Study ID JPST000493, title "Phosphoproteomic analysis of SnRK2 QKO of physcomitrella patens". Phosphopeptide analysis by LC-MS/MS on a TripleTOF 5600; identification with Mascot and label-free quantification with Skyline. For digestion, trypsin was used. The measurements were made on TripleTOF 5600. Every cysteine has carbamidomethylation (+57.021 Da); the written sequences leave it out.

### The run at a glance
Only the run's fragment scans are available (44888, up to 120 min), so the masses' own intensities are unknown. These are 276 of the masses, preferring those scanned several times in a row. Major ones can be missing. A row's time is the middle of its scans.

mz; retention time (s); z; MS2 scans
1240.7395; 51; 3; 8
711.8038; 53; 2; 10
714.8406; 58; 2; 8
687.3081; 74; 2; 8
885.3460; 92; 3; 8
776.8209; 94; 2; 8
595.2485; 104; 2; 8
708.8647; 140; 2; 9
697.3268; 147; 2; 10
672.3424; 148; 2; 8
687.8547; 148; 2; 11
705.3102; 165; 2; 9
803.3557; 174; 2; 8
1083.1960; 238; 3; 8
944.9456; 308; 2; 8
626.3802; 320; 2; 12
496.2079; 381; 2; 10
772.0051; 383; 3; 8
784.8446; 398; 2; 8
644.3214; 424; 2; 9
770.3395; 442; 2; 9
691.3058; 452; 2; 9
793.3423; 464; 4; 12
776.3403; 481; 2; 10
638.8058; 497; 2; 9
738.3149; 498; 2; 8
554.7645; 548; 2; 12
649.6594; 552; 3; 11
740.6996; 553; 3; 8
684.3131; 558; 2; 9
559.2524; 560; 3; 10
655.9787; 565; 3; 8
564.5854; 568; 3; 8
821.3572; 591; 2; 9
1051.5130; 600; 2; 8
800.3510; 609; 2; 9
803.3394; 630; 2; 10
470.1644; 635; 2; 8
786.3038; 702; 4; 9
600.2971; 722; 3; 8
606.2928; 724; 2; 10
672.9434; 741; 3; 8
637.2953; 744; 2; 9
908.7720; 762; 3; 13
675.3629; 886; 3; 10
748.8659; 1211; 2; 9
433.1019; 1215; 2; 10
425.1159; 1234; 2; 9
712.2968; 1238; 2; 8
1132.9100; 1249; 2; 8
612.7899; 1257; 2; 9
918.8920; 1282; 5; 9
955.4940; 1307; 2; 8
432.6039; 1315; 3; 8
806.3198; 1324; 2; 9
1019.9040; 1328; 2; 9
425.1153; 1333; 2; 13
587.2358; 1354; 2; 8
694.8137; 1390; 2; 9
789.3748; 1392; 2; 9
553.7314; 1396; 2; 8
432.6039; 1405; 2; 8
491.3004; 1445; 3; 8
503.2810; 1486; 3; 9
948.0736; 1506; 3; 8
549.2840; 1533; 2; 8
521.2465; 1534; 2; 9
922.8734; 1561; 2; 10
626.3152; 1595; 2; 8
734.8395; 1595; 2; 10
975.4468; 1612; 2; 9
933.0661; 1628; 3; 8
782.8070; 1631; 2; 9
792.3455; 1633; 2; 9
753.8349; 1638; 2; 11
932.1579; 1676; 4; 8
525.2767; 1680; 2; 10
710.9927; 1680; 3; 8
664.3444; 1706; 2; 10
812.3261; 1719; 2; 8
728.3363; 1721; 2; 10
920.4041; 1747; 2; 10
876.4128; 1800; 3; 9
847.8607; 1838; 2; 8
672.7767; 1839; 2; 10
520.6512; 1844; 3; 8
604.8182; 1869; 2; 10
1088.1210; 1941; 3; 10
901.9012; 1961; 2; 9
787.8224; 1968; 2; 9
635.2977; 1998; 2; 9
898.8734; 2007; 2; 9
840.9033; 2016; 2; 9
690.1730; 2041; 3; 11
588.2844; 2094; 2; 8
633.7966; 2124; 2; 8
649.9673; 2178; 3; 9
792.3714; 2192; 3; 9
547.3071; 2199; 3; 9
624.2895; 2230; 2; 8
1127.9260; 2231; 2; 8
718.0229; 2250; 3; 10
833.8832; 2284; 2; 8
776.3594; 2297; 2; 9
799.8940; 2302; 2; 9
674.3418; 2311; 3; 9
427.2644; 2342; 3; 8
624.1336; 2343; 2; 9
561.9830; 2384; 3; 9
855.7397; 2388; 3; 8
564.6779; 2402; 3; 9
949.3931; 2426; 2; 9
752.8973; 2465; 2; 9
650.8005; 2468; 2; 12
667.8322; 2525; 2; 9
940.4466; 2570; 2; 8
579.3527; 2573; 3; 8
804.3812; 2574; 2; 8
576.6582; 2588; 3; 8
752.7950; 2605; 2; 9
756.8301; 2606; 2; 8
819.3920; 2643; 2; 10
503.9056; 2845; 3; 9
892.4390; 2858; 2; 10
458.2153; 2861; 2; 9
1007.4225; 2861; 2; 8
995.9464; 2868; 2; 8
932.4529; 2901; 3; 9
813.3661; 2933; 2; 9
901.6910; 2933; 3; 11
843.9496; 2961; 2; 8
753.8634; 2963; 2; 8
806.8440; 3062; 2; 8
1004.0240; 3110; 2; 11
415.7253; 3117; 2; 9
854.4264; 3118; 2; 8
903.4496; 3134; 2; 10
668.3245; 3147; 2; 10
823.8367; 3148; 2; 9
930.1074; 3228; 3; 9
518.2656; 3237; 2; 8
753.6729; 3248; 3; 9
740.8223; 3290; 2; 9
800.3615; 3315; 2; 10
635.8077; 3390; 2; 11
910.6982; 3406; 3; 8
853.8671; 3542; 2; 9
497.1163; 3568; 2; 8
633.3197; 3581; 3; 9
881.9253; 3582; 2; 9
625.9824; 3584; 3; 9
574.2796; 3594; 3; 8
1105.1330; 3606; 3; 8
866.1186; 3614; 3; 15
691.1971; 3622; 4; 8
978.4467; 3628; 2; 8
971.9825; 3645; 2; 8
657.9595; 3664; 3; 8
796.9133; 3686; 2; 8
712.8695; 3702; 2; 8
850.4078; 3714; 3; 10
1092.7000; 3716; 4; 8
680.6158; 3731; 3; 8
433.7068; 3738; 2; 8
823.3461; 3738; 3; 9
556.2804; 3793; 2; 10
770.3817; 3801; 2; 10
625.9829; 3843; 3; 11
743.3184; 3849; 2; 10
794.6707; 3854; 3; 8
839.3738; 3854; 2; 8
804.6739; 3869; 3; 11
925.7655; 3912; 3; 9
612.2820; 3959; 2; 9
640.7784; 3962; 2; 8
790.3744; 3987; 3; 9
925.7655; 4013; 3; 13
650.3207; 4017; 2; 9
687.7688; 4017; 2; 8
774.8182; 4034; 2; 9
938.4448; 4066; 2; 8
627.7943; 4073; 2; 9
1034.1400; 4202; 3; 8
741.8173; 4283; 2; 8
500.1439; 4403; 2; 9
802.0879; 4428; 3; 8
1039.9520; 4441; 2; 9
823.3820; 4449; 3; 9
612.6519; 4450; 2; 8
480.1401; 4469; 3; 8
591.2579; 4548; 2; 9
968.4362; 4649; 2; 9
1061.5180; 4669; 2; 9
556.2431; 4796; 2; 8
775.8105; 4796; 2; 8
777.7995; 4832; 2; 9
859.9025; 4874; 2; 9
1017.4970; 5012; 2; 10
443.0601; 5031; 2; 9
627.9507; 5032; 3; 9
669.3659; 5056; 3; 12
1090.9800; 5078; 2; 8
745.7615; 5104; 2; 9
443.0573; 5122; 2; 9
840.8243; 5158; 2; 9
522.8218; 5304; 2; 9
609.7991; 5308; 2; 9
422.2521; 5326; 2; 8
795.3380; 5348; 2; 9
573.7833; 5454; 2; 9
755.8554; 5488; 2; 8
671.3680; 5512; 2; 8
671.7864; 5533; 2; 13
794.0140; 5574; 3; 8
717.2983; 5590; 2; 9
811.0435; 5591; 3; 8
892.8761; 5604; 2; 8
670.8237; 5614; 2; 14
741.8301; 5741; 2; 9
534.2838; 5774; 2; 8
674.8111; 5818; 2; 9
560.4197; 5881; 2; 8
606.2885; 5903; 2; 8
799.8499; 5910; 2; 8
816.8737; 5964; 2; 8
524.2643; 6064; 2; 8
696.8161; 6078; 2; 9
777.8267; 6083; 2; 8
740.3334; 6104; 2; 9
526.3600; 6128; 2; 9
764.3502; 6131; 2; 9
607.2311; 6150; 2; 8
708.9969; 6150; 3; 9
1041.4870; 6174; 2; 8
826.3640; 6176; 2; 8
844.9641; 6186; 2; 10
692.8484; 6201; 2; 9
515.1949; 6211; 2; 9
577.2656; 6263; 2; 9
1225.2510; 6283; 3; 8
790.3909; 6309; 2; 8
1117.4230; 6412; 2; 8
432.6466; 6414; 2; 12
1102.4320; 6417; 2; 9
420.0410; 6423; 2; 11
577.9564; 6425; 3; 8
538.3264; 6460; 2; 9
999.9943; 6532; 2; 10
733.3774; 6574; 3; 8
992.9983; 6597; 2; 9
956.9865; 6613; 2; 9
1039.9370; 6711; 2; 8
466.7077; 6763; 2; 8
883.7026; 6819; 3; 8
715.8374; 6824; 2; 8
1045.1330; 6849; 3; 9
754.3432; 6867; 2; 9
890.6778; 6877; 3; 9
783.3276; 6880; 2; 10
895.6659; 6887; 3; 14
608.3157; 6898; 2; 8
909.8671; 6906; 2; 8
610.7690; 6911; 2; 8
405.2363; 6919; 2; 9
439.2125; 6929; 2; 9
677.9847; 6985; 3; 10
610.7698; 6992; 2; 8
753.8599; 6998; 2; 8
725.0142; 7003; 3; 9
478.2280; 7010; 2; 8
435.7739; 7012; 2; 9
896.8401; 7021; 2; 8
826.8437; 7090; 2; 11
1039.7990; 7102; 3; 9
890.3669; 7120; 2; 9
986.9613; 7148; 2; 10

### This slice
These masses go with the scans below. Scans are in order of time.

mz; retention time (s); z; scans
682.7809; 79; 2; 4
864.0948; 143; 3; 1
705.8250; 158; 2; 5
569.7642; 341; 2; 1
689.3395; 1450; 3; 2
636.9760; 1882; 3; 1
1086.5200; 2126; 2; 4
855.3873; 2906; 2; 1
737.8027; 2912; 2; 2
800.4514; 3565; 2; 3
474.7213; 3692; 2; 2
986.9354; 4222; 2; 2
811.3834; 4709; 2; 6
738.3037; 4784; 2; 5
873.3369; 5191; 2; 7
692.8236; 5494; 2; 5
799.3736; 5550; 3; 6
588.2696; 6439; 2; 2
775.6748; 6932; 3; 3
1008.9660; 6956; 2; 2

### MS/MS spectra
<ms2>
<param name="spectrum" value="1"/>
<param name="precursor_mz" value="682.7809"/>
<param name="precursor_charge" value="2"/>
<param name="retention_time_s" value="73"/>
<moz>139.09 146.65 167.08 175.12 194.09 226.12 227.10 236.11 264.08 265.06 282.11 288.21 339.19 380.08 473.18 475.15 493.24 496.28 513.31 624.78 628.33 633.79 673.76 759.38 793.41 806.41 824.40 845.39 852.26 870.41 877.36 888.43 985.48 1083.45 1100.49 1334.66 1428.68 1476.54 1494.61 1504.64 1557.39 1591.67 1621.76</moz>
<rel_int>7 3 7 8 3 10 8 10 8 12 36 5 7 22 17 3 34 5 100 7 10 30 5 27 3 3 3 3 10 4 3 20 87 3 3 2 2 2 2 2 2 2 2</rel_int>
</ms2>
Sequences that fit: {"S(+79.97)PDPEMDPQLR": "99%"}
Peak annotations:
m/z 175.12: y1
m/z 227.10: internal PE
m/z 282.11: b3-H3PO4
m/z 288.21: y2
m/z 380.08: b3
m/z 493.24: y8^2
m/z 513.31: y4
m/z 633.79: precursor-H3PO4^2
m/z 673.76: precursor-H2O^2
m/z 759.38: y6
m/z 852.26: b7
m/z 870.41: y7-H2O
m/z 888.43: y7
m/z 985.48: y8
m/z 1100.49: y9

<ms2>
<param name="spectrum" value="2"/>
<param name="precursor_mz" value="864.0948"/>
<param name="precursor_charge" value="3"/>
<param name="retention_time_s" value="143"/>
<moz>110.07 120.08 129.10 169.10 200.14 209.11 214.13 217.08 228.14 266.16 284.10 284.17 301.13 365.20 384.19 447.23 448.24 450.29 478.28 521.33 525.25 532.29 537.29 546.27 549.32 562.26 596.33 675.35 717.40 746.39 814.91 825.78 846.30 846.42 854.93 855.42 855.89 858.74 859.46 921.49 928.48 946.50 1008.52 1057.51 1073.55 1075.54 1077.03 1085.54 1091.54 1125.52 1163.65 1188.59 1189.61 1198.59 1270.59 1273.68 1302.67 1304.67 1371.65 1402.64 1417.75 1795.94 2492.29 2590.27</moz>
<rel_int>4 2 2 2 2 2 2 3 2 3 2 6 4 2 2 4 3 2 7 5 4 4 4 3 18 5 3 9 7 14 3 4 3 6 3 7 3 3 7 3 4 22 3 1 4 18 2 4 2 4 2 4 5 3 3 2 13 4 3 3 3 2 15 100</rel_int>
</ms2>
Sequences that fit: {"LNIHAPAFGST(+79.97)VNLESLALDYHK": "55%", "LNIHAPAFGS(+79.97)TVNLESLALDYHK": "40%"}
Positional isomers that this scan does not fully resolve.
Peak annotations, assuming the first:
m/z 110.07: imm(H)
m/z 120.08: imm(F)
m/z 129.10: y1-H2O
m/z 169.10: internal AP
m/z 200.14: a2
m/z 228.14: b2
m/z 266.16: y2-H2O
m/z 284.17: y2
m/z 447.23: y3
m/z 478.28: b4
m/z 532.29: b5-NH3
m/z 549.32: b5
m/z 562.26: y4
m/z 675.35: y5
m/z 717.40: b7
m/z 746.39: y6
m/z 814.91: y15-H3PO4^2
m/z 859.46: y7
m/z 921.49: b9
m/z 928.48: y8-H2O
m/z 946.50: y8
m/z 1008.52: b10
m/z 1057.51: y9-H2O
m/z 1075.54: y9
m/z 1125.52: y20^2
m/z 1270.59: b12-H2O
m/z 1302.67: y11
m/z 1304.67: b13-H3PO4
m/z 1402.64: b13
m/z 1417.75: b14-H3PO4
m/z 2590.27: precursor

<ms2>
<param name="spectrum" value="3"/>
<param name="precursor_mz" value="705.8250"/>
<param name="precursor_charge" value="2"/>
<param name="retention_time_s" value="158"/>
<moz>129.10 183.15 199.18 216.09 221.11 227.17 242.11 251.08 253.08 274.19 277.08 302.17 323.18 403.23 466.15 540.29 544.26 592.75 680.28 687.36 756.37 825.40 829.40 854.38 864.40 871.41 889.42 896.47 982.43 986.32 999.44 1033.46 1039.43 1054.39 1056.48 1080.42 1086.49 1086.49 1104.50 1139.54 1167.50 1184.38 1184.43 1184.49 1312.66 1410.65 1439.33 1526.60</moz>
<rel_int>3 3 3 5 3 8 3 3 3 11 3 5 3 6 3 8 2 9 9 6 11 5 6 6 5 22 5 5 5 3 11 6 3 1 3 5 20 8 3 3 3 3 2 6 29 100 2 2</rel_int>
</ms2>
Sequences that fit: {"LLSQDS(+79.97)FHEVR": "95%"}
Peak annotations:
m/z 199.18: a2
m/z 227.17: b2
m/z 274.19: y2
m/z 403.23: y3
m/z 540.29: y4
m/z 687.36: y5
m/z 756.37: y6-H3PO4
m/z 871.41: y7-H3PO4
m/z 1080.42: y8-NH3
m/z 1086.49: y9-H3PO4
m/z 1184.49: y9
m/z 1410.65: precursor

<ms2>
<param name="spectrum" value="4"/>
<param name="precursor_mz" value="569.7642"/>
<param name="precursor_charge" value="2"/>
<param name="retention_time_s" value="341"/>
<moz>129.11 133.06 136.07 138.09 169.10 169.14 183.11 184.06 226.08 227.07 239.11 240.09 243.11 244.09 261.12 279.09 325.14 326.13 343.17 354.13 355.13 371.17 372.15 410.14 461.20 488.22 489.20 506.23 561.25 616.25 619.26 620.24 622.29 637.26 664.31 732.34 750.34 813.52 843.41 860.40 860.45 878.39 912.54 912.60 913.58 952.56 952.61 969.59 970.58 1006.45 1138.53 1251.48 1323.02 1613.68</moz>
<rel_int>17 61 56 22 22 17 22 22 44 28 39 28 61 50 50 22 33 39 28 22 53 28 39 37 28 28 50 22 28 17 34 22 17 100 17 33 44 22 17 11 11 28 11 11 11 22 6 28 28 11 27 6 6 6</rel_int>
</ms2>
Sequences that fit: {"QVDYMIQQN": "99%"}
Peak annotations:
m/z 133.06: y1
m/z 136.07: imm(Y)
m/z 261.12: y2
m/z 279.09: internal DY
m/z 325.14: b3-H2O
m/z 326.13: b3-NH3
m/z 343.17: b3
m/z 372.15: y3-NH3
m/z 410.14: internal DYM
m/z 488.22: b4-H2O
m/z 489.20: b4-NH3
m/z 506.23: b4
m/z 561.25: precursor-NH3^2
m/z 619.26: b5-H2O
m/z 620.24: b5-NH3
m/z 637.26: b5
m/z 732.34: b6-H2O
m/z 750.34: b6
m/z 860.40: b7-H2O
m/z 878.39: b7
m/z 1006.45: b8

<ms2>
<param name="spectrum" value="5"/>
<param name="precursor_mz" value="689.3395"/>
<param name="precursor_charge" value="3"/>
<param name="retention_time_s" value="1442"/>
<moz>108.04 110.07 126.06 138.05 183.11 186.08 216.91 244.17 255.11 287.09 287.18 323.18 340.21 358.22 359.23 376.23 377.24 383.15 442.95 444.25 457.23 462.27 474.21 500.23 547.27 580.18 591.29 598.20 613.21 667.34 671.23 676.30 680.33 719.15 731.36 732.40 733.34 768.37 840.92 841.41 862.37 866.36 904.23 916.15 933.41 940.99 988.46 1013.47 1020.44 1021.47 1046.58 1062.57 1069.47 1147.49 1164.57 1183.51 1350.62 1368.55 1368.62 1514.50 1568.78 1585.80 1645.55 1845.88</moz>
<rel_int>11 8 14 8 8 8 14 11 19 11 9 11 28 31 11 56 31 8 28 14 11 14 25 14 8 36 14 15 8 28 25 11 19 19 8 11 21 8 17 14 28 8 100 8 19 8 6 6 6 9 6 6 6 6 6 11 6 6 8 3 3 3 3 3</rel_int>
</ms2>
Sequences that fit: {"ANSLAQLGKYSAEGEAEEAK": "99%"}
Peak annotations:
m/z 186.08: b2
m/z 255.11: b3-H2O
m/z 457.23: b5
m/z 547.27: y5
m/z 667.34: b13^2
m/z 676.30: y13-NH3^2
m/z 733.34: y7
m/z 840.92: y16^2
m/z 862.37: y8
m/z 933.41: y9
m/z 1020.44: y10
m/z 1046.58: b10
m/z 1183.51: y11
m/z 1350.62: y13-H2O
m/z 1368.62: y13

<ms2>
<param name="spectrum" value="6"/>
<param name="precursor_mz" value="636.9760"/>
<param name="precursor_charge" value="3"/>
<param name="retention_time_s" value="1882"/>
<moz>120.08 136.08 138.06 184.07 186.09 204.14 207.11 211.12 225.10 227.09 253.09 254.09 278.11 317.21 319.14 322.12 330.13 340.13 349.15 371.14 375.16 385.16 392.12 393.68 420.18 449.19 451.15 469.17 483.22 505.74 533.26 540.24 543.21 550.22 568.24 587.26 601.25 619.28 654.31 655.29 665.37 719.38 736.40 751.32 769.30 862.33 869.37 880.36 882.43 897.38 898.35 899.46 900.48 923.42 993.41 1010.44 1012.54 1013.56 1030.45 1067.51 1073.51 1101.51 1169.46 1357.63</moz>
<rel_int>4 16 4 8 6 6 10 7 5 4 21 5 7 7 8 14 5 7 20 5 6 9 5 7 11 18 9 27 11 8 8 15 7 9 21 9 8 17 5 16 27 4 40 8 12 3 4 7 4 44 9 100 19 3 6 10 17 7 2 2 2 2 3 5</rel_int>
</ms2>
Sequences that fit: {"DHSEVSNQLYANYAIGK": "99%"}
Peak annotations:
m/z 136.08: imm(Y)
m/z 186.09: internal AN
m/z 225.10: a2
m/z 253.09: b2
m/z 278.11: internal NY
m/z 319.14: b6-H2O^2
m/z 322.12: b3-H2O
m/z 340.13: b3
m/z 385.16: b7^2
m/z 449.19: b8^2
m/z 451.15: b4-H2O
m/z 469.17: b4
m/z 505.74: b9^2
m/z 540.24: a5
m/z 550.22: b5-H2O
m/z 568.24: b5
m/z 587.26: b10^2
m/z 665.37: y6
m/z 719.38: y7-NH3
m/z 736.40: y7
m/z 751.32: b7-H2O
m/z 769.30: b7
m/z 880.36: b8-NH3
m/z 882.43: y8-NH3
m/z 897.38: b8
m/z 899.46: y8
m/z 1010.44: b9
m/z 1012.54: y9

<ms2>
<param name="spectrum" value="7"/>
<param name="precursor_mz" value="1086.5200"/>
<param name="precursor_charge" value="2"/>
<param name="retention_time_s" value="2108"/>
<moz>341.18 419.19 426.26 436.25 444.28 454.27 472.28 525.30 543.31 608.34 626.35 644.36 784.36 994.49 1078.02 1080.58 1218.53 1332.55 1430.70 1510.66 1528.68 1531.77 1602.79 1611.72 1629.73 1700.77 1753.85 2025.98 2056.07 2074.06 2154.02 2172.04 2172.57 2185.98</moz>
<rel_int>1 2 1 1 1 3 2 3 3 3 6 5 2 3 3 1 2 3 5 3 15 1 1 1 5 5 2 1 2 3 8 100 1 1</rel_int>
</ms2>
Sequences that fit: {"LATSVATPVNGS(+79.97)PLHEVNGTQ": "90%"}
Peak annotations:
m/z 419.19: y4
m/z 444.28: a5
m/z 454.27: b5-H2O
m/z 472.28: b5
m/z 525.30: b6-H2O
m/z 543.31: b6
m/z 626.35: b7-H2O
m/z 644.36: b7
m/z 784.36: y7
m/z 994.49: y9
m/z 1078.02: precursor-NH3^2
m/z 1080.58: b12-H3PO4
m/z 1218.53: y11
m/z 1332.55: y12
m/z 1430.70: y14-H3PO4
m/z 1510.66: y14-H2O
m/z 1528.68: y14
m/z 1531.77: y15-H3PO4
m/z 1602.79: y16-H3PO4
m/z 1611.72: y15-H2O
m/z 1629.73: y15
m/z 1700.77: y16
m/z 1753.85: b17
m/z 2025.98: b20
m/z 2172.04: precursor

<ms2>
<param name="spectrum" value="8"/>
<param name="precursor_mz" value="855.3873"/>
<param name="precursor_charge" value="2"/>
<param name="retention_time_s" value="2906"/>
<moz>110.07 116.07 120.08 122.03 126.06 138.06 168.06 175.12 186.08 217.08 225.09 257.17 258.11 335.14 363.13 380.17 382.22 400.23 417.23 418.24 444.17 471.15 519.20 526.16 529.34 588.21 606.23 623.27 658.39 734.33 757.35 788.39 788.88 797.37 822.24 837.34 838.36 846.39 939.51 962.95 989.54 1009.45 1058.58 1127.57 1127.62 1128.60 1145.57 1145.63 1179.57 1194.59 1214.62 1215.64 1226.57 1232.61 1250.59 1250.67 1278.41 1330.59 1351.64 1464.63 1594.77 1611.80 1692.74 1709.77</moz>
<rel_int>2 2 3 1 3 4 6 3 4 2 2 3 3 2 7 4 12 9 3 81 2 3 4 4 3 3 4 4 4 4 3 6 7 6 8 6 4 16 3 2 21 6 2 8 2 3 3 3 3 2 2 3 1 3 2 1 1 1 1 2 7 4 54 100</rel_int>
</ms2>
Sequences that fit: {"QNHSS(+79.97)SPSFEQLIR": "35%", "QNHSSS(+79.97)PSFEQLIR": "35%", "QNHS(+79.97)SSPSFEQLIR": "15%"}
Positional isomers that this scan does not fully resolve.
Peak annotations, assuming the first:
m/z 120.08: imm(F)
m/z 175.12: y1
m/z 380.17: b3
m/z 529.34: y4
m/z 658.39: y5
m/z 734.33: y12^2
m/z 846.39: precursor-H2O^2
m/z 989.54: y8
m/z 1145.57: y10-H3PO4
m/z 1226.57: y10-NH3
m/z 1232.61: y11-H3PO4
m/z 1330.59: y11
m/z 1709.77: precursor

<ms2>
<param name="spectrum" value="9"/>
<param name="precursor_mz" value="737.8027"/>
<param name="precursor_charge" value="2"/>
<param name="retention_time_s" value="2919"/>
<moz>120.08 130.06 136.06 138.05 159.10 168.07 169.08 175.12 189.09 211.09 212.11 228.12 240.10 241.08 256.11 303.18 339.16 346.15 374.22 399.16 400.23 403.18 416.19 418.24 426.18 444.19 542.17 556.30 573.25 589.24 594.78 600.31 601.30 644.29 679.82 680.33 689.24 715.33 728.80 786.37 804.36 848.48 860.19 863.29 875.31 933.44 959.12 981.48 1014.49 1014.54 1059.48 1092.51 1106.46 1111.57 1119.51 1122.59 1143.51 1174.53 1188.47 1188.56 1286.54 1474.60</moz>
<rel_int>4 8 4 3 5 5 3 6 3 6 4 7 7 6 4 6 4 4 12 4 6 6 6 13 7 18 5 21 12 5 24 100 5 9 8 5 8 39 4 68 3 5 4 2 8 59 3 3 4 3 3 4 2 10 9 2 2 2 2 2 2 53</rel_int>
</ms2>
Sequences that fit: {"STS(+79.97)WFADPEAQR": "95%"}
Peak annotations:
m/z 120.08: imm(F)
m/z 303.18: y2
m/z 374.22: y3
m/z 444.19: b4-H3PO4
m/z 542.17: b4
m/z 594.78: y10-H3PO4^2
m/z 600.31: y5
m/z 689.24: b5
m/z 715.33: y6
m/z 728.80: precursor-H2O^2
m/z 786.37: y7
m/z 875.31: b7
m/z 933.44: y8
m/z 1119.51: y9
m/z 1188.56: y10-H3PO4
m/z 1286.54: y10
m/z 1474.60: precursor

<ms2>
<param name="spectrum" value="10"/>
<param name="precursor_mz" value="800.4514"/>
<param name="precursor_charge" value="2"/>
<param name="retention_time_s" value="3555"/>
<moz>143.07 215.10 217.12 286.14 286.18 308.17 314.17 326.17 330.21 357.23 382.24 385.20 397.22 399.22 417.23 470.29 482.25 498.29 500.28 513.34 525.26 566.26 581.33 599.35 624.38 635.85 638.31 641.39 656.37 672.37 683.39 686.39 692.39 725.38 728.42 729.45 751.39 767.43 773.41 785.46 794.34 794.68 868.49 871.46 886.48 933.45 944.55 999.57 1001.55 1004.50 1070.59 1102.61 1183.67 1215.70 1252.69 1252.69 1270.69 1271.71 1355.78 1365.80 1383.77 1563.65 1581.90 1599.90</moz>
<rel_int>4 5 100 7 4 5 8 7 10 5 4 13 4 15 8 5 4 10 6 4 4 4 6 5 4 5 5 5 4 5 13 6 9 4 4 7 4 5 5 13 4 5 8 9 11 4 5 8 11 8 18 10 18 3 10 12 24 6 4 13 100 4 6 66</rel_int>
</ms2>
Sequences that fit: {"VDVALTGSQKALSLPT": "99%"}
Peak annotations:
m/z 215.10: b2
m/z 217.12: y2
m/z 286.14: internal DVA
m/z 286.18: a3
m/z 314.17: b3
m/z 330.21: y3
m/z 385.20: b4
m/z 399.22: y4-H2O
m/z 417.23: y4
m/z 470.29: a5
m/z 498.29: b5
m/z 500.28: b10^2
m/z 581.33: b6-H2O
m/z 599.35: b6
m/z 635.85: b13^2
m/z 656.37: b7
m/z 683.39: b14-H2O^2
m/z 692.39: b14^2
m/z 725.38: b8-H2O
m/z 729.45: y7
m/z 871.46: b9
m/z 944.55: y9
m/z 1001.55: y10
m/z 1070.59: b11
m/z 1102.61: y11
m/z 1183.67: b12
m/z 1215.70: y12
m/z 1252.69: b13-H2O
m/z 1270.69: b13
m/z 1355.78: a14
m/z 1365.80: b14-H2O
m/z 1383.77: b14
m/z 1599.90: precursor

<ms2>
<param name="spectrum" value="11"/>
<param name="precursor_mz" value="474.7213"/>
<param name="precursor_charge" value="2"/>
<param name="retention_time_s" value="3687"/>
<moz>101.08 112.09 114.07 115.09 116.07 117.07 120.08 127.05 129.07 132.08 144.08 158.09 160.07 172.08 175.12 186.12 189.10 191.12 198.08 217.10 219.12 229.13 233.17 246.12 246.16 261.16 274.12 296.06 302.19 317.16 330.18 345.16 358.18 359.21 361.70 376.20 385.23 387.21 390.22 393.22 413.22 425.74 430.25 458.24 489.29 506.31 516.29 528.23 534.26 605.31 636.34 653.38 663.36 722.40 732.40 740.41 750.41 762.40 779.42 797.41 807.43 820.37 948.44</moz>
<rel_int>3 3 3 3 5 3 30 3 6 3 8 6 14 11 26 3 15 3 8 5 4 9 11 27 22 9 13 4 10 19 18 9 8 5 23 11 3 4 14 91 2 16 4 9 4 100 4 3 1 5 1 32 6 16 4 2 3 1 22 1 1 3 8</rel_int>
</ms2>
Sequences that fit: {"AGS(+79.97)FLFAR": "99%"}
Peak annotations:
m/z 112.09: imm(R-NH3)
m/z 120.08: imm(F)
m/z 129.07: b2
m/z 158.09: y1-NH3
m/z 175.12: y1
m/z 191.12: internal FA-CO
m/z 198.08: b3-H3PO4
m/z 219.12: internal FA
m/z 229.13: y2-NH3
m/z 233.17: internal FL-CO
m/z 246.16: y2
m/z 261.16: internal FL
m/z 296.06: b3
m/z 345.16: b4-H3PO4
m/z 361.70: y6-H3PO4^2
m/z 376.20: y3-NH3
m/z 390.22: y7-H3PO4^2
m/z 393.22: y3
m/z 425.74: precursor-H3PO4^2
m/z 458.24: b5-H3PO4
m/z 489.29: y4-NH3
m/z 506.31: y4
m/z 605.31: b6-H3PO4
m/z 636.34: y5-NH3
m/z 653.38: y5
m/z 722.40: y6-H3PO4
m/z 779.42: y7-H3PO4
m/z 820.37: y6
m/z 948.44: precursor

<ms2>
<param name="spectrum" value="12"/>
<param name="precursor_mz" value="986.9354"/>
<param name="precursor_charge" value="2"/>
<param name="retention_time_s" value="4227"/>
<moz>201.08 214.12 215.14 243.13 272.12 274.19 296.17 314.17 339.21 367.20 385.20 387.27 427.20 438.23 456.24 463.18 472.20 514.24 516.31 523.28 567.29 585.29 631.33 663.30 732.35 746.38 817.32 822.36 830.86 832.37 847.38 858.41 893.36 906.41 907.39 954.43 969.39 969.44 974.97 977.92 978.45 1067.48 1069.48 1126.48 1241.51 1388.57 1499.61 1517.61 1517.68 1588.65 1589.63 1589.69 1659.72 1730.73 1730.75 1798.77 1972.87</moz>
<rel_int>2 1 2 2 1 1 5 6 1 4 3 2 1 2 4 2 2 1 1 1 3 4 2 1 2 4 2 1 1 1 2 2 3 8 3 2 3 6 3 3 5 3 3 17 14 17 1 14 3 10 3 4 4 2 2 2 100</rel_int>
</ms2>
Sequences that fit: {"ELAAAEFDGYCDDELVR": "99%"}
Peak annotations:
m/z 201.08: internal AE
m/z 214.12: internal AAA
m/z 215.14: a2
m/z 243.13: b2
m/z 272.12: internal AAE
m/z 274.19: y2
m/z 296.17: b3-H2O
m/z 314.17: b3
m/z 367.20: b4-H2O
m/z 387.27: y3
m/z 438.23: b5-H2O
m/z 456.24: b5
m/z 463.18: internal AEFD
m/z 516.31: y4
m/z 567.29: b6-H2O
m/z 585.29: b6
m/z 631.33: y5
m/z 732.35: b7
m/z 746.38: y6
m/z 847.38: b8
m/z 906.41: y7
m/z 977.92: precursor-H2O^2
m/z 1067.48: b10
m/z 1069.48: y8
m/z 1126.48: y9
m/z 1241.51: y10
m/z 1388.57: y11
m/z 1499.61: y12-H2O
m/z 1517.61: y12
m/z 1588.65: y13
m/z 1659.72: y14
m/z 1730.73: y15
m/z 1798.77: b16

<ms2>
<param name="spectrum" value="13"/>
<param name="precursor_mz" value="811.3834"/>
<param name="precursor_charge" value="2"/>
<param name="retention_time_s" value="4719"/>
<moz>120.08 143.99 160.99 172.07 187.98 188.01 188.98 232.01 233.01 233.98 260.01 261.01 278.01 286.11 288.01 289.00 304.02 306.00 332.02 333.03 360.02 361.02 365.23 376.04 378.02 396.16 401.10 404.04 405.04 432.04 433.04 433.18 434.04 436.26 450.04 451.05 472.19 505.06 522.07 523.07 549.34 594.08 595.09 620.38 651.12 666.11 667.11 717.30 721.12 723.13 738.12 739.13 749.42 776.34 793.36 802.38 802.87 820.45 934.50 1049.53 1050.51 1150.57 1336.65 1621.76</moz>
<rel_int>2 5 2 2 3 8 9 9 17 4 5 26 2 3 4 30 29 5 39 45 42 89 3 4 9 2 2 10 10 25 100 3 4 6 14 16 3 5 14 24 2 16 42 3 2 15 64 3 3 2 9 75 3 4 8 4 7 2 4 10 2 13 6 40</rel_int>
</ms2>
Sequences that fit: {"NGNWTDNAEALAAFK": "90%"}
Peak annotations:
m/z 120.08: imm(F)
m/z 172.07: b2
m/z 286.11: b3
m/z 436.26: y4
m/z 472.19: b4
m/z 549.34: y5
m/z 620.38: y6
m/z 749.42: y7
m/z 802.38: precursor-H2O^2
m/z 802.87: precursor-NH3^2
m/z 820.45: y8
m/z 934.50: y9
m/z 1049.53: y10
m/z 1150.57: y11
m/z 1336.65: y12
m/z 1621.76: precursor

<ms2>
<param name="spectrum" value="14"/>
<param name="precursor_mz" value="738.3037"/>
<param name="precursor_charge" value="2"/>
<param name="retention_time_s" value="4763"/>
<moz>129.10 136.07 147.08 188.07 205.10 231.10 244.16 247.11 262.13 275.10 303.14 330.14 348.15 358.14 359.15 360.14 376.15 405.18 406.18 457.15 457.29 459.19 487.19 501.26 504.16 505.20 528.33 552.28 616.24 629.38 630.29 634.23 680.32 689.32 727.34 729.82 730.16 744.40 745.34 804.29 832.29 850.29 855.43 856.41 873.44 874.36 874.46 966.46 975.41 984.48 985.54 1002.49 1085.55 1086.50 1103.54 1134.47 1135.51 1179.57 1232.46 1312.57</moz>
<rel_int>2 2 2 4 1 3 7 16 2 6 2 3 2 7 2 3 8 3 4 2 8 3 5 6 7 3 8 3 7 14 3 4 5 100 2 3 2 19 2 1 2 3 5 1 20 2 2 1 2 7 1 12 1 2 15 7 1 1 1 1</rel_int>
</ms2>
Sequences that fit: {"(+42.01)-S(+79.97)YTEEDTAGRPK": "99%"}
Peak annotations:
m/z 129.10: y1-H2O
m/z 231.10: internal TE
m/z 244.16: y2
m/z 275.10: b2-H3PO4
m/z 360.14: internal TEE
m/z 376.15: b3-H3PO4
m/z 457.29: y4
m/z 505.20: b4-H3PO4
m/z 528.33: y5
m/z 629.38: y6
m/z 634.23: b5-H3PO4
m/z 689.32: precursor-H3PO4^2
m/z 744.40: y7
m/z 855.43: y8-H2O
m/z 856.41: y8-NH3
m/z 873.44: y8
m/z 984.48: y9-H2O
m/z 1002.49: y9
m/z 1086.50: y10-NH3
m/z 1103.54: y10
m/z 1134.47: b10-H3PO4
m/z 1232.46: b10

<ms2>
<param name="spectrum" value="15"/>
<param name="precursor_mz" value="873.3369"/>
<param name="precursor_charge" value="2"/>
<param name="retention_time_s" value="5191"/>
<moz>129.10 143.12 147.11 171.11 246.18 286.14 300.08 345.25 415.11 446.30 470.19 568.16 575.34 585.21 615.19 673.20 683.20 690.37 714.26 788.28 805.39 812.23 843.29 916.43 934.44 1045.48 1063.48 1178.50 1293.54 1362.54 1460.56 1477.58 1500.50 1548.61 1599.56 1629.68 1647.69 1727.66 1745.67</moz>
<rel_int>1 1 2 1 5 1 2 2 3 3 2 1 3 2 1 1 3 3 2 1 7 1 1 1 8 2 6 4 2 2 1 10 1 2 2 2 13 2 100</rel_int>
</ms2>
Sequences that fit: {"VADS(+79.97)DDEEDDETVVK": "99%"}
Peak annotations:
m/z 129.10: y1-H2O
m/z 143.12: a2
m/z 147.11: y1
m/z 171.11: b2
m/z 246.18: y2
m/z 286.14: b3
m/z 345.25: y3
m/z 446.30: y4
m/z 470.19: b5-H3PO4
m/z 568.16: b5
m/z 575.34: y5
m/z 585.21: b6-H3PO4
m/z 683.20: b6
m/z 690.37: y6
m/z 714.26: b7-H3PO4
m/z 788.28: y13^2
m/z 805.39: y7
m/z 812.23: b7
m/z 843.29: b8-H3PO4
m/z 916.43: y8-H2O
m/z 934.44: y8
m/z 1045.48: y9-H2O
m/z 1063.48: y9
m/z 1178.50: y10
m/z 1293.54: y11
m/z 1362.54: y12-H3PO4
m/z 1460.56: y12
m/z 1477.58: y13-H3PO4
m/z 1500.50: b13
m/z 1548.61: y14-H3PO4
m/z 1599.56: b14
m/z 1745.67: precursor

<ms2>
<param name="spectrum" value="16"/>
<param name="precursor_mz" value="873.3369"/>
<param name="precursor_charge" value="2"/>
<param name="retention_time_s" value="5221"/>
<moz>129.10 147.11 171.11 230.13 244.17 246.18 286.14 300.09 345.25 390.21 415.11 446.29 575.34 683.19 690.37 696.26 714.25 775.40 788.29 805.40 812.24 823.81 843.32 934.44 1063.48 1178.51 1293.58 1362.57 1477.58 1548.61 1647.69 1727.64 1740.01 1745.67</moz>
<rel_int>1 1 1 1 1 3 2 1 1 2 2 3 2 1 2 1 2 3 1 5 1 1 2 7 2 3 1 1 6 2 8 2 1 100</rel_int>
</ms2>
Same precursor as scan 15. Recurring here: that scan's y4, y5, y6, y7, y8, y9, y10 and y13^2.
Sequences that fit: {"VADS(+79.97)DDEEDDETVVK": "99%"}
Peak annotations:
m/z 129.10: y1-H2O
m/z 147.11: y1
m/z 246.18: y2
m/z 286.14: b3
m/z 345.25: y3
m/z 446.29: y4
m/z 575.34: y5
m/z 683.19: b6
m/z 690.37: y6
m/z 714.25: b7-H3PO4
m/z 788.29: y13^2
m/z 805.40: y7
m/z 812.24: b7
m/z 823.81: y14^2
m/z 934.44: y8
m/z 1063.48: y9
m/z 1178.51: y10
m/z 1362.57: y12-H3PO4
m/z 1477.58: y13-H3PO4
m/z 1548.61: y14-H3PO4
m/z 1745.67: precursor

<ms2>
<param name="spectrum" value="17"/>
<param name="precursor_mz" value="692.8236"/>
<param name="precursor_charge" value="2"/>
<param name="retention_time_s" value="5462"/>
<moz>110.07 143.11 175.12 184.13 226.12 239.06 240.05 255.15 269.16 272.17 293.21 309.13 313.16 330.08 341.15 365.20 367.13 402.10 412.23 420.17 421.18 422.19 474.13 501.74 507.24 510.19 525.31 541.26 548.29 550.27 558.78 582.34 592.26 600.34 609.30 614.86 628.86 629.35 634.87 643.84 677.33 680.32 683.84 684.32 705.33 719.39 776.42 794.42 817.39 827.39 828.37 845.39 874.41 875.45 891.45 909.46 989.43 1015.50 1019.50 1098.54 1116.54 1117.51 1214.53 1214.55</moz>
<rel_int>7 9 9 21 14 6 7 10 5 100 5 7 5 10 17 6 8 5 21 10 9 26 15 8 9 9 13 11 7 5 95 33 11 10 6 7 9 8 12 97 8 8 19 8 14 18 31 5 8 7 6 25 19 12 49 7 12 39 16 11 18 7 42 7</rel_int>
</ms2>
Sequences that fit: {"GLPQDGHGIAS(+79.97)PR": "99%"}
Peak annotations:
m/z 110.07: imm(H)
m/z 175.12: y1
m/z 226.12: internal PQ
m/z 255.15: y2-NH3
m/z 272.17: y2
m/z 341.15: internal PQD
m/z 412.23: y4-H3PO4
m/z 525.31: y5-H3PO4
m/z 550.27: b6-H2O
m/z 558.78: y11-H3PO4^2
m/z 582.34: y6-H3PO4
m/z 643.84: precursor-H3PO4^2
m/z 680.32: y6
m/z 684.32: precursor-NH3^2
m/z 705.33: b7
m/z 719.39: y7-H3PO4
m/z 776.42: y8-H3PO4
m/z 817.39: y7
m/z 874.41: y8
m/z 875.45: b9
m/z 891.45: y9-H3PO4
m/z 989.43: y9
m/z 1015.50: b11-H3PO4
m/z 1019.50: y10-H3PO4
m/z 1116.54: y11-H3PO4
m/z 1214.53: y11

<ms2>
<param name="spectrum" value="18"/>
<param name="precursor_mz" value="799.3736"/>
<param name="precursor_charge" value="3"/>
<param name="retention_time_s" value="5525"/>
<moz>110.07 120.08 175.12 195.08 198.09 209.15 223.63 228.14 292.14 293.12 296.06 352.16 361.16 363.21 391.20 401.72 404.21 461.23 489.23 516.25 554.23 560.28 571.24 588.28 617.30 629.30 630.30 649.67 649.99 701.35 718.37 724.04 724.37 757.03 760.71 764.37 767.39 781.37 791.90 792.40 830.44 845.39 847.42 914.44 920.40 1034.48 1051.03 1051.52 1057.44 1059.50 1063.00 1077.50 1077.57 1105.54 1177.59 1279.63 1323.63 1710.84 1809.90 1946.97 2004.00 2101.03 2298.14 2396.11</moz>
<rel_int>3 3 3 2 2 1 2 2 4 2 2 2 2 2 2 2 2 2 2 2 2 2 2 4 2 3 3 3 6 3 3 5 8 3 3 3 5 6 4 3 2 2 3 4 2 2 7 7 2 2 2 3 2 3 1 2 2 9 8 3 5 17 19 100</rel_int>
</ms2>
Sequences that fit: {"GAS(+79.97)PGHVQELFVYEINERDR": "99%"}
Peak annotations:
m/z 110.07: imm(H)
m/z 120.08: imm(F)
m/z 175.12: y1
m/z 198.09: b3-H3PO4
m/z 223.63: y3^2
m/z 292.14: internal PGH
m/z 296.06: b3
m/z 352.16: b5-H3PO4
m/z 401.72: y6^2
m/z 588.28: b7-H3PO4
m/z 718.37: y11-H2O^2
m/z 791.90: y12^2
m/z 845.39: b9-H3PO4
m/z 847.42: y13-NH3^2
m/z 914.44: y7-NH3
m/z 1051.03: y17^2
m/z 1077.50: y8-NH3
m/z 1105.54: b11-H3PO4
m/z 1323.63: y10-NH3
m/z 1710.84: y13
m/z 1809.90: y14
m/z 1946.97: y15
m/z 2004.00: y16
m/z 2101.03: y17
m/z 2396.11: precursor

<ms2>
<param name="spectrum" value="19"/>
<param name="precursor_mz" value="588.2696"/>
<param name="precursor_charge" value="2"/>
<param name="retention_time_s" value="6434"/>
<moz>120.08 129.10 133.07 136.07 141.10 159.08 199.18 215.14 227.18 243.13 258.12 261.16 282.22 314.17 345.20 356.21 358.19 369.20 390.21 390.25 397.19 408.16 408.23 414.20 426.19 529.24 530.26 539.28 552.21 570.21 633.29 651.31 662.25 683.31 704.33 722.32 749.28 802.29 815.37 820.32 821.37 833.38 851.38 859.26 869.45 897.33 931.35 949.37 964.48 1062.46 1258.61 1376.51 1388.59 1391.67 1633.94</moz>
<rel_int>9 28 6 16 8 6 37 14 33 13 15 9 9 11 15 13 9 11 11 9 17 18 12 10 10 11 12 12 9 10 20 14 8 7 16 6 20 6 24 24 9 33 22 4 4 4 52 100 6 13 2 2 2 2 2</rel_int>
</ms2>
Sequences that fit: {"ILEASSS(+79.97)FKGG": "60%", "ILEASS(+79.97)SFKGG": "35%"}
Positional isomers that this scan does not fully resolve.
Peak annotations, assuming the first:
m/z 120.08: imm(F)
m/z 199.18: a2
m/z 227.18: b2
m/z 314.17: internal LEA
m/z 356.21: b3
m/z 390.21: y4-H2O
m/z 426.19: y9-H3PO4^2
m/z 539.28: precursor-H3PO4^2
m/z 651.31: y7-H3PO4
m/z 662.25: y6
m/z 749.28: y7
m/z 820.32: y8
m/z 851.38: y9-H3PO4
m/z 931.35: y9-H2O
m/z 949.37: y9
m/z 964.48: y10-H3PO4
m/z 1062.46: y10

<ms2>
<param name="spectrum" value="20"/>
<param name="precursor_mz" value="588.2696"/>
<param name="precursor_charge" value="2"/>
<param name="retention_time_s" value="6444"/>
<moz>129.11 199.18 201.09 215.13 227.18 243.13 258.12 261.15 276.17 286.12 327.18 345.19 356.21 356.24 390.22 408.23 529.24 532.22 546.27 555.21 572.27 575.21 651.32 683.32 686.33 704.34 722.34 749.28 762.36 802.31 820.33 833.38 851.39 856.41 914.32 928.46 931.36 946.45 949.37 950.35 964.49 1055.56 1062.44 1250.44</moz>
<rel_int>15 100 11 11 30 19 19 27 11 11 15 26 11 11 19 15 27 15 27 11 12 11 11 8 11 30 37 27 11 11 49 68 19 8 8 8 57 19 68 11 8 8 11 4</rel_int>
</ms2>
Sequences that fit: {"ILEASSS(+79.97)FKGG": "50%", "ILEAS(+79.97)SSFKGG": "25%", "ILEASS(+79.97)SFKGG": "20%"}
Positional isomers that this scan does not fully resolve.
Peak annotations, assuming the first:
m/z 199.18: a2
m/z 227.18: b2
m/z 261.15: y3
m/z 276.17: internal FK
m/z 408.23: y4
m/z 575.21: y5
m/z 651.32: y7-H3PO4
m/z 722.34: y8-H3PO4
m/z 749.28: y7
m/z 802.31: y8-H2O
m/z 820.33: y8
m/z 851.39: y9-H3PO4
m/z 931.36: y9-H2O
m/z 949.37: y9
m/z 1062.44: y10

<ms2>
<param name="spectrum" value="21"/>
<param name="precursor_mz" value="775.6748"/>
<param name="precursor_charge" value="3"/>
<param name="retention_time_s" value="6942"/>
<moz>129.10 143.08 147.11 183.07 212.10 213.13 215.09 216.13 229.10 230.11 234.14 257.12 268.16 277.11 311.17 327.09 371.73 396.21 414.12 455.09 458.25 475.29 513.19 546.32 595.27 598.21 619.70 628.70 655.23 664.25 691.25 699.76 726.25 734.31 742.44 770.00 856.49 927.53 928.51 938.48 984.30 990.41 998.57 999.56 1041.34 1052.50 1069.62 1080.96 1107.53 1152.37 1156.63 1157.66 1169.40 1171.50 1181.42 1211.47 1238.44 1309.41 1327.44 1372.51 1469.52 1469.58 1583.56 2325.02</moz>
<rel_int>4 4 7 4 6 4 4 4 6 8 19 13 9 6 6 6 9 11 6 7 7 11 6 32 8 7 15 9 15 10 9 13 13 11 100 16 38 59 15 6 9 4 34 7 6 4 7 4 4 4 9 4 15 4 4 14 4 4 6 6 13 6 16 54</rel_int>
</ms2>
Sequences that fit: {"DDNNS(+79.97)SRDGQSAAANPVAQISK": "55%", "DDNNSS(+79.97)RDGQSAAANPVAQISK": "45%"}
Positional isomers that this scan does not fully resolve.
Peak annotations, assuming the first:
m/z 143.08: internal AA
m/z 216.13: y2-H2O
m/z 234.14: y2
m/z 257.12: internal AAN
m/z 311.17: internal NPV
m/z 327.09: b3-H2O
m/z 371.73: y7^2
m/z 475.29: y4
m/z 546.32: y5
m/z 619.70: b11-H2O^2
m/z 655.23: b12-H2O^2
m/z 699.76: b13^2
m/z 726.25: b14-H2O^2
m/z 742.44: y7
m/z 770.00: precursor-NH3^3
m/z 856.49: y8
m/z 927.53: y9
m/z 984.30: b8
m/z 998.57: y10
m/z 1041.34: b9
m/z 1069.62: y11
m/z 1080.96: b21-H2O^2
m/z 1152.37: b10-NH3
m/z 1156.63: y12
m/z 1169.40: b10
m/z 1327.44: b12
m/z 1469.52: b14
m/z 1583.56: b15
m/z 2325.02: precursor

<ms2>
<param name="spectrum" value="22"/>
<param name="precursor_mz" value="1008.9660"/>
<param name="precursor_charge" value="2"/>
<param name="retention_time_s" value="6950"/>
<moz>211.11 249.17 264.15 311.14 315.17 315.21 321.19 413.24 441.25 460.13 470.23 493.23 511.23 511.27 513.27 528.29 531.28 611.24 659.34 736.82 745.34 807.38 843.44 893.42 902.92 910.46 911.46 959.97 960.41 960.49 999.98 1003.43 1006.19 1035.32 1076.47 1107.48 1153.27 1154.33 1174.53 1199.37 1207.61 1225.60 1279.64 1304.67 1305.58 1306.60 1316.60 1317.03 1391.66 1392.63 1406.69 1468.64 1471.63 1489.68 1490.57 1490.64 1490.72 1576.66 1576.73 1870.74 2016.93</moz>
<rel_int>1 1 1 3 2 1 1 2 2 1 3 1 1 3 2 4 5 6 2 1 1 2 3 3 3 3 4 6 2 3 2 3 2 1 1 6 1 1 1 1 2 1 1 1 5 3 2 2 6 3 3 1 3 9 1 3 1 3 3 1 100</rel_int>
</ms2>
Sequences that fit: {"NVGGLSPSPTPS(+79.97)PSQPESAK": "85%"}
Peak annotations:
m/z 311.14: b4-NH3
m/z 315.17: internal GGLS
m/z 441.25: b5
m/z 513.27: y5-H2O
m/z 528.29: b6
m/z 531.28: y5
m/z 659.34: y6
m/z 736.82: y14-NH3^2
m/z 745.34: y14^2
m/z 843.44: y8
m/z 893.42: b10-NH3
m/z 910.46: b10
m/z 959.97: precursor-H3PO4^2
m/z 999.98: precursor-H2O^2
m/z 1107.48: y10
m/z 1174.53: b12
m/z 1207.61: y12-H3PO4
m/z 1305.58: y12
m/z 1391.66: y14-H3PO4
m/z 1392.63: y13
m/z 1468.64: b15-H2O
m/z 1471.63: y14-H2O
m/z 1489.68: y14
m/z 1576.73: y15

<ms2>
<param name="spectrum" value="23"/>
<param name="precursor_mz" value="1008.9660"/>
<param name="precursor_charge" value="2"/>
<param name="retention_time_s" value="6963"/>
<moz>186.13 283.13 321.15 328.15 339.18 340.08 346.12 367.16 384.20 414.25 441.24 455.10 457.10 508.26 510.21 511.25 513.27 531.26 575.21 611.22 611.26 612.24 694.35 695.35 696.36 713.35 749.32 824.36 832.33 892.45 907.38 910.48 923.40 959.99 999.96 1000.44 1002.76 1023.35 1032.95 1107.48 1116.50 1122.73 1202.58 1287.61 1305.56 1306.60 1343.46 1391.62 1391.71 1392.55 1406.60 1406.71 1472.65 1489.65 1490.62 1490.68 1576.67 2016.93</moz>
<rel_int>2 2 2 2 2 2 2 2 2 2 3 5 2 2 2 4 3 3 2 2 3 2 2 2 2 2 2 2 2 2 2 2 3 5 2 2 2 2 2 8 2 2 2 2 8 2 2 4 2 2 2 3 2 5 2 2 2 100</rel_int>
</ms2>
Same precursor as scan 22 and at about the same time. A modification may sit on another residue here, which would move the fragments between the two sites. The peaks in common include scan 22's b5, b10, y10, y12 and y14.
Sequences that fit: {"NVGGLSPSPTPSPSQPES(+79.97)AK": "80%", "NVGGLSPSPTPSPS(+79.97)QPESAK": "5%"}
Positional isomers that this scan does not fully resolve.
Peak annotations, assuming the first:
m/z 186.13: a2
m/z 441.24: b5
m/z 511.25: b6-NH3
m/z 513.27: y5-H3PO4
m/z 694.35: b8-H2O
m/z 892.45: b10-H2O
m/z 910.48: b10
m/z 923.40: y8
m/z 959.99: precursor-H3PO4^2
m/z 999.96: precursor-H2O^2
m/z 1000.44: precursor-NH3^2
m/z 1107.48: y10
m/z 1305.56: y12
m/z 1406.71: b15
m/z 1472.65: y14-NH3
m/z 1489.65: y14
m/z 1576.67: y15
m/z 2016.93: precursor

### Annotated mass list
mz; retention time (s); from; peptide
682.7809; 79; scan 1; S(+79.97)PDPEMDPQLR
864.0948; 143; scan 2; LNIHAPAFGST(+79.97)VNLESLALDYHK (site uncertain)
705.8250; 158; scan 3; LLSQDS(+79.97)FHEVR
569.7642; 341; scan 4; QVDYMIQQN
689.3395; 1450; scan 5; ANSLAQLGKYSAEGEAEEAK
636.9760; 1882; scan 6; DHSEVSNQLYANYAIGK
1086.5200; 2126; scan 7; LATSVATPVNGS(+79.97)PLHEVNGTQ
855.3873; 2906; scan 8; QNHSS(+79.97)SPSFEQLIR (site uncertain)
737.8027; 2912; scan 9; STS(+79.97)WFADPEAQR
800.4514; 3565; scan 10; VDVALTGSQKALSLPT
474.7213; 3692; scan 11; AGS(+79.97)FLFAR
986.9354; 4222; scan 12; ELAAAEFDGYCDDELVR
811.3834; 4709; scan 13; NGNWTDNAEALAAFK
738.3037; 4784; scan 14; (+42.01)-S(+79.97)YTEEDTAGRPK
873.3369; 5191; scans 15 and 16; VADS(+79.97)DDEEDDETVVK
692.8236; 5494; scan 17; GLPQDGHGIAS(+79.97)PR
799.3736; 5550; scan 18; GAS(+79.97)PGHVQELFVYEINERDR
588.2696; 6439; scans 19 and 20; ILEASSS(+79.97)FKGG (site uncertain)
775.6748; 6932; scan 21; DDNNS(+79.97)SRDGQSAAANPVAQISK (site uncertain)
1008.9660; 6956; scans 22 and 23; NVGGLSPSPTPS(+79.97)PSQPESAK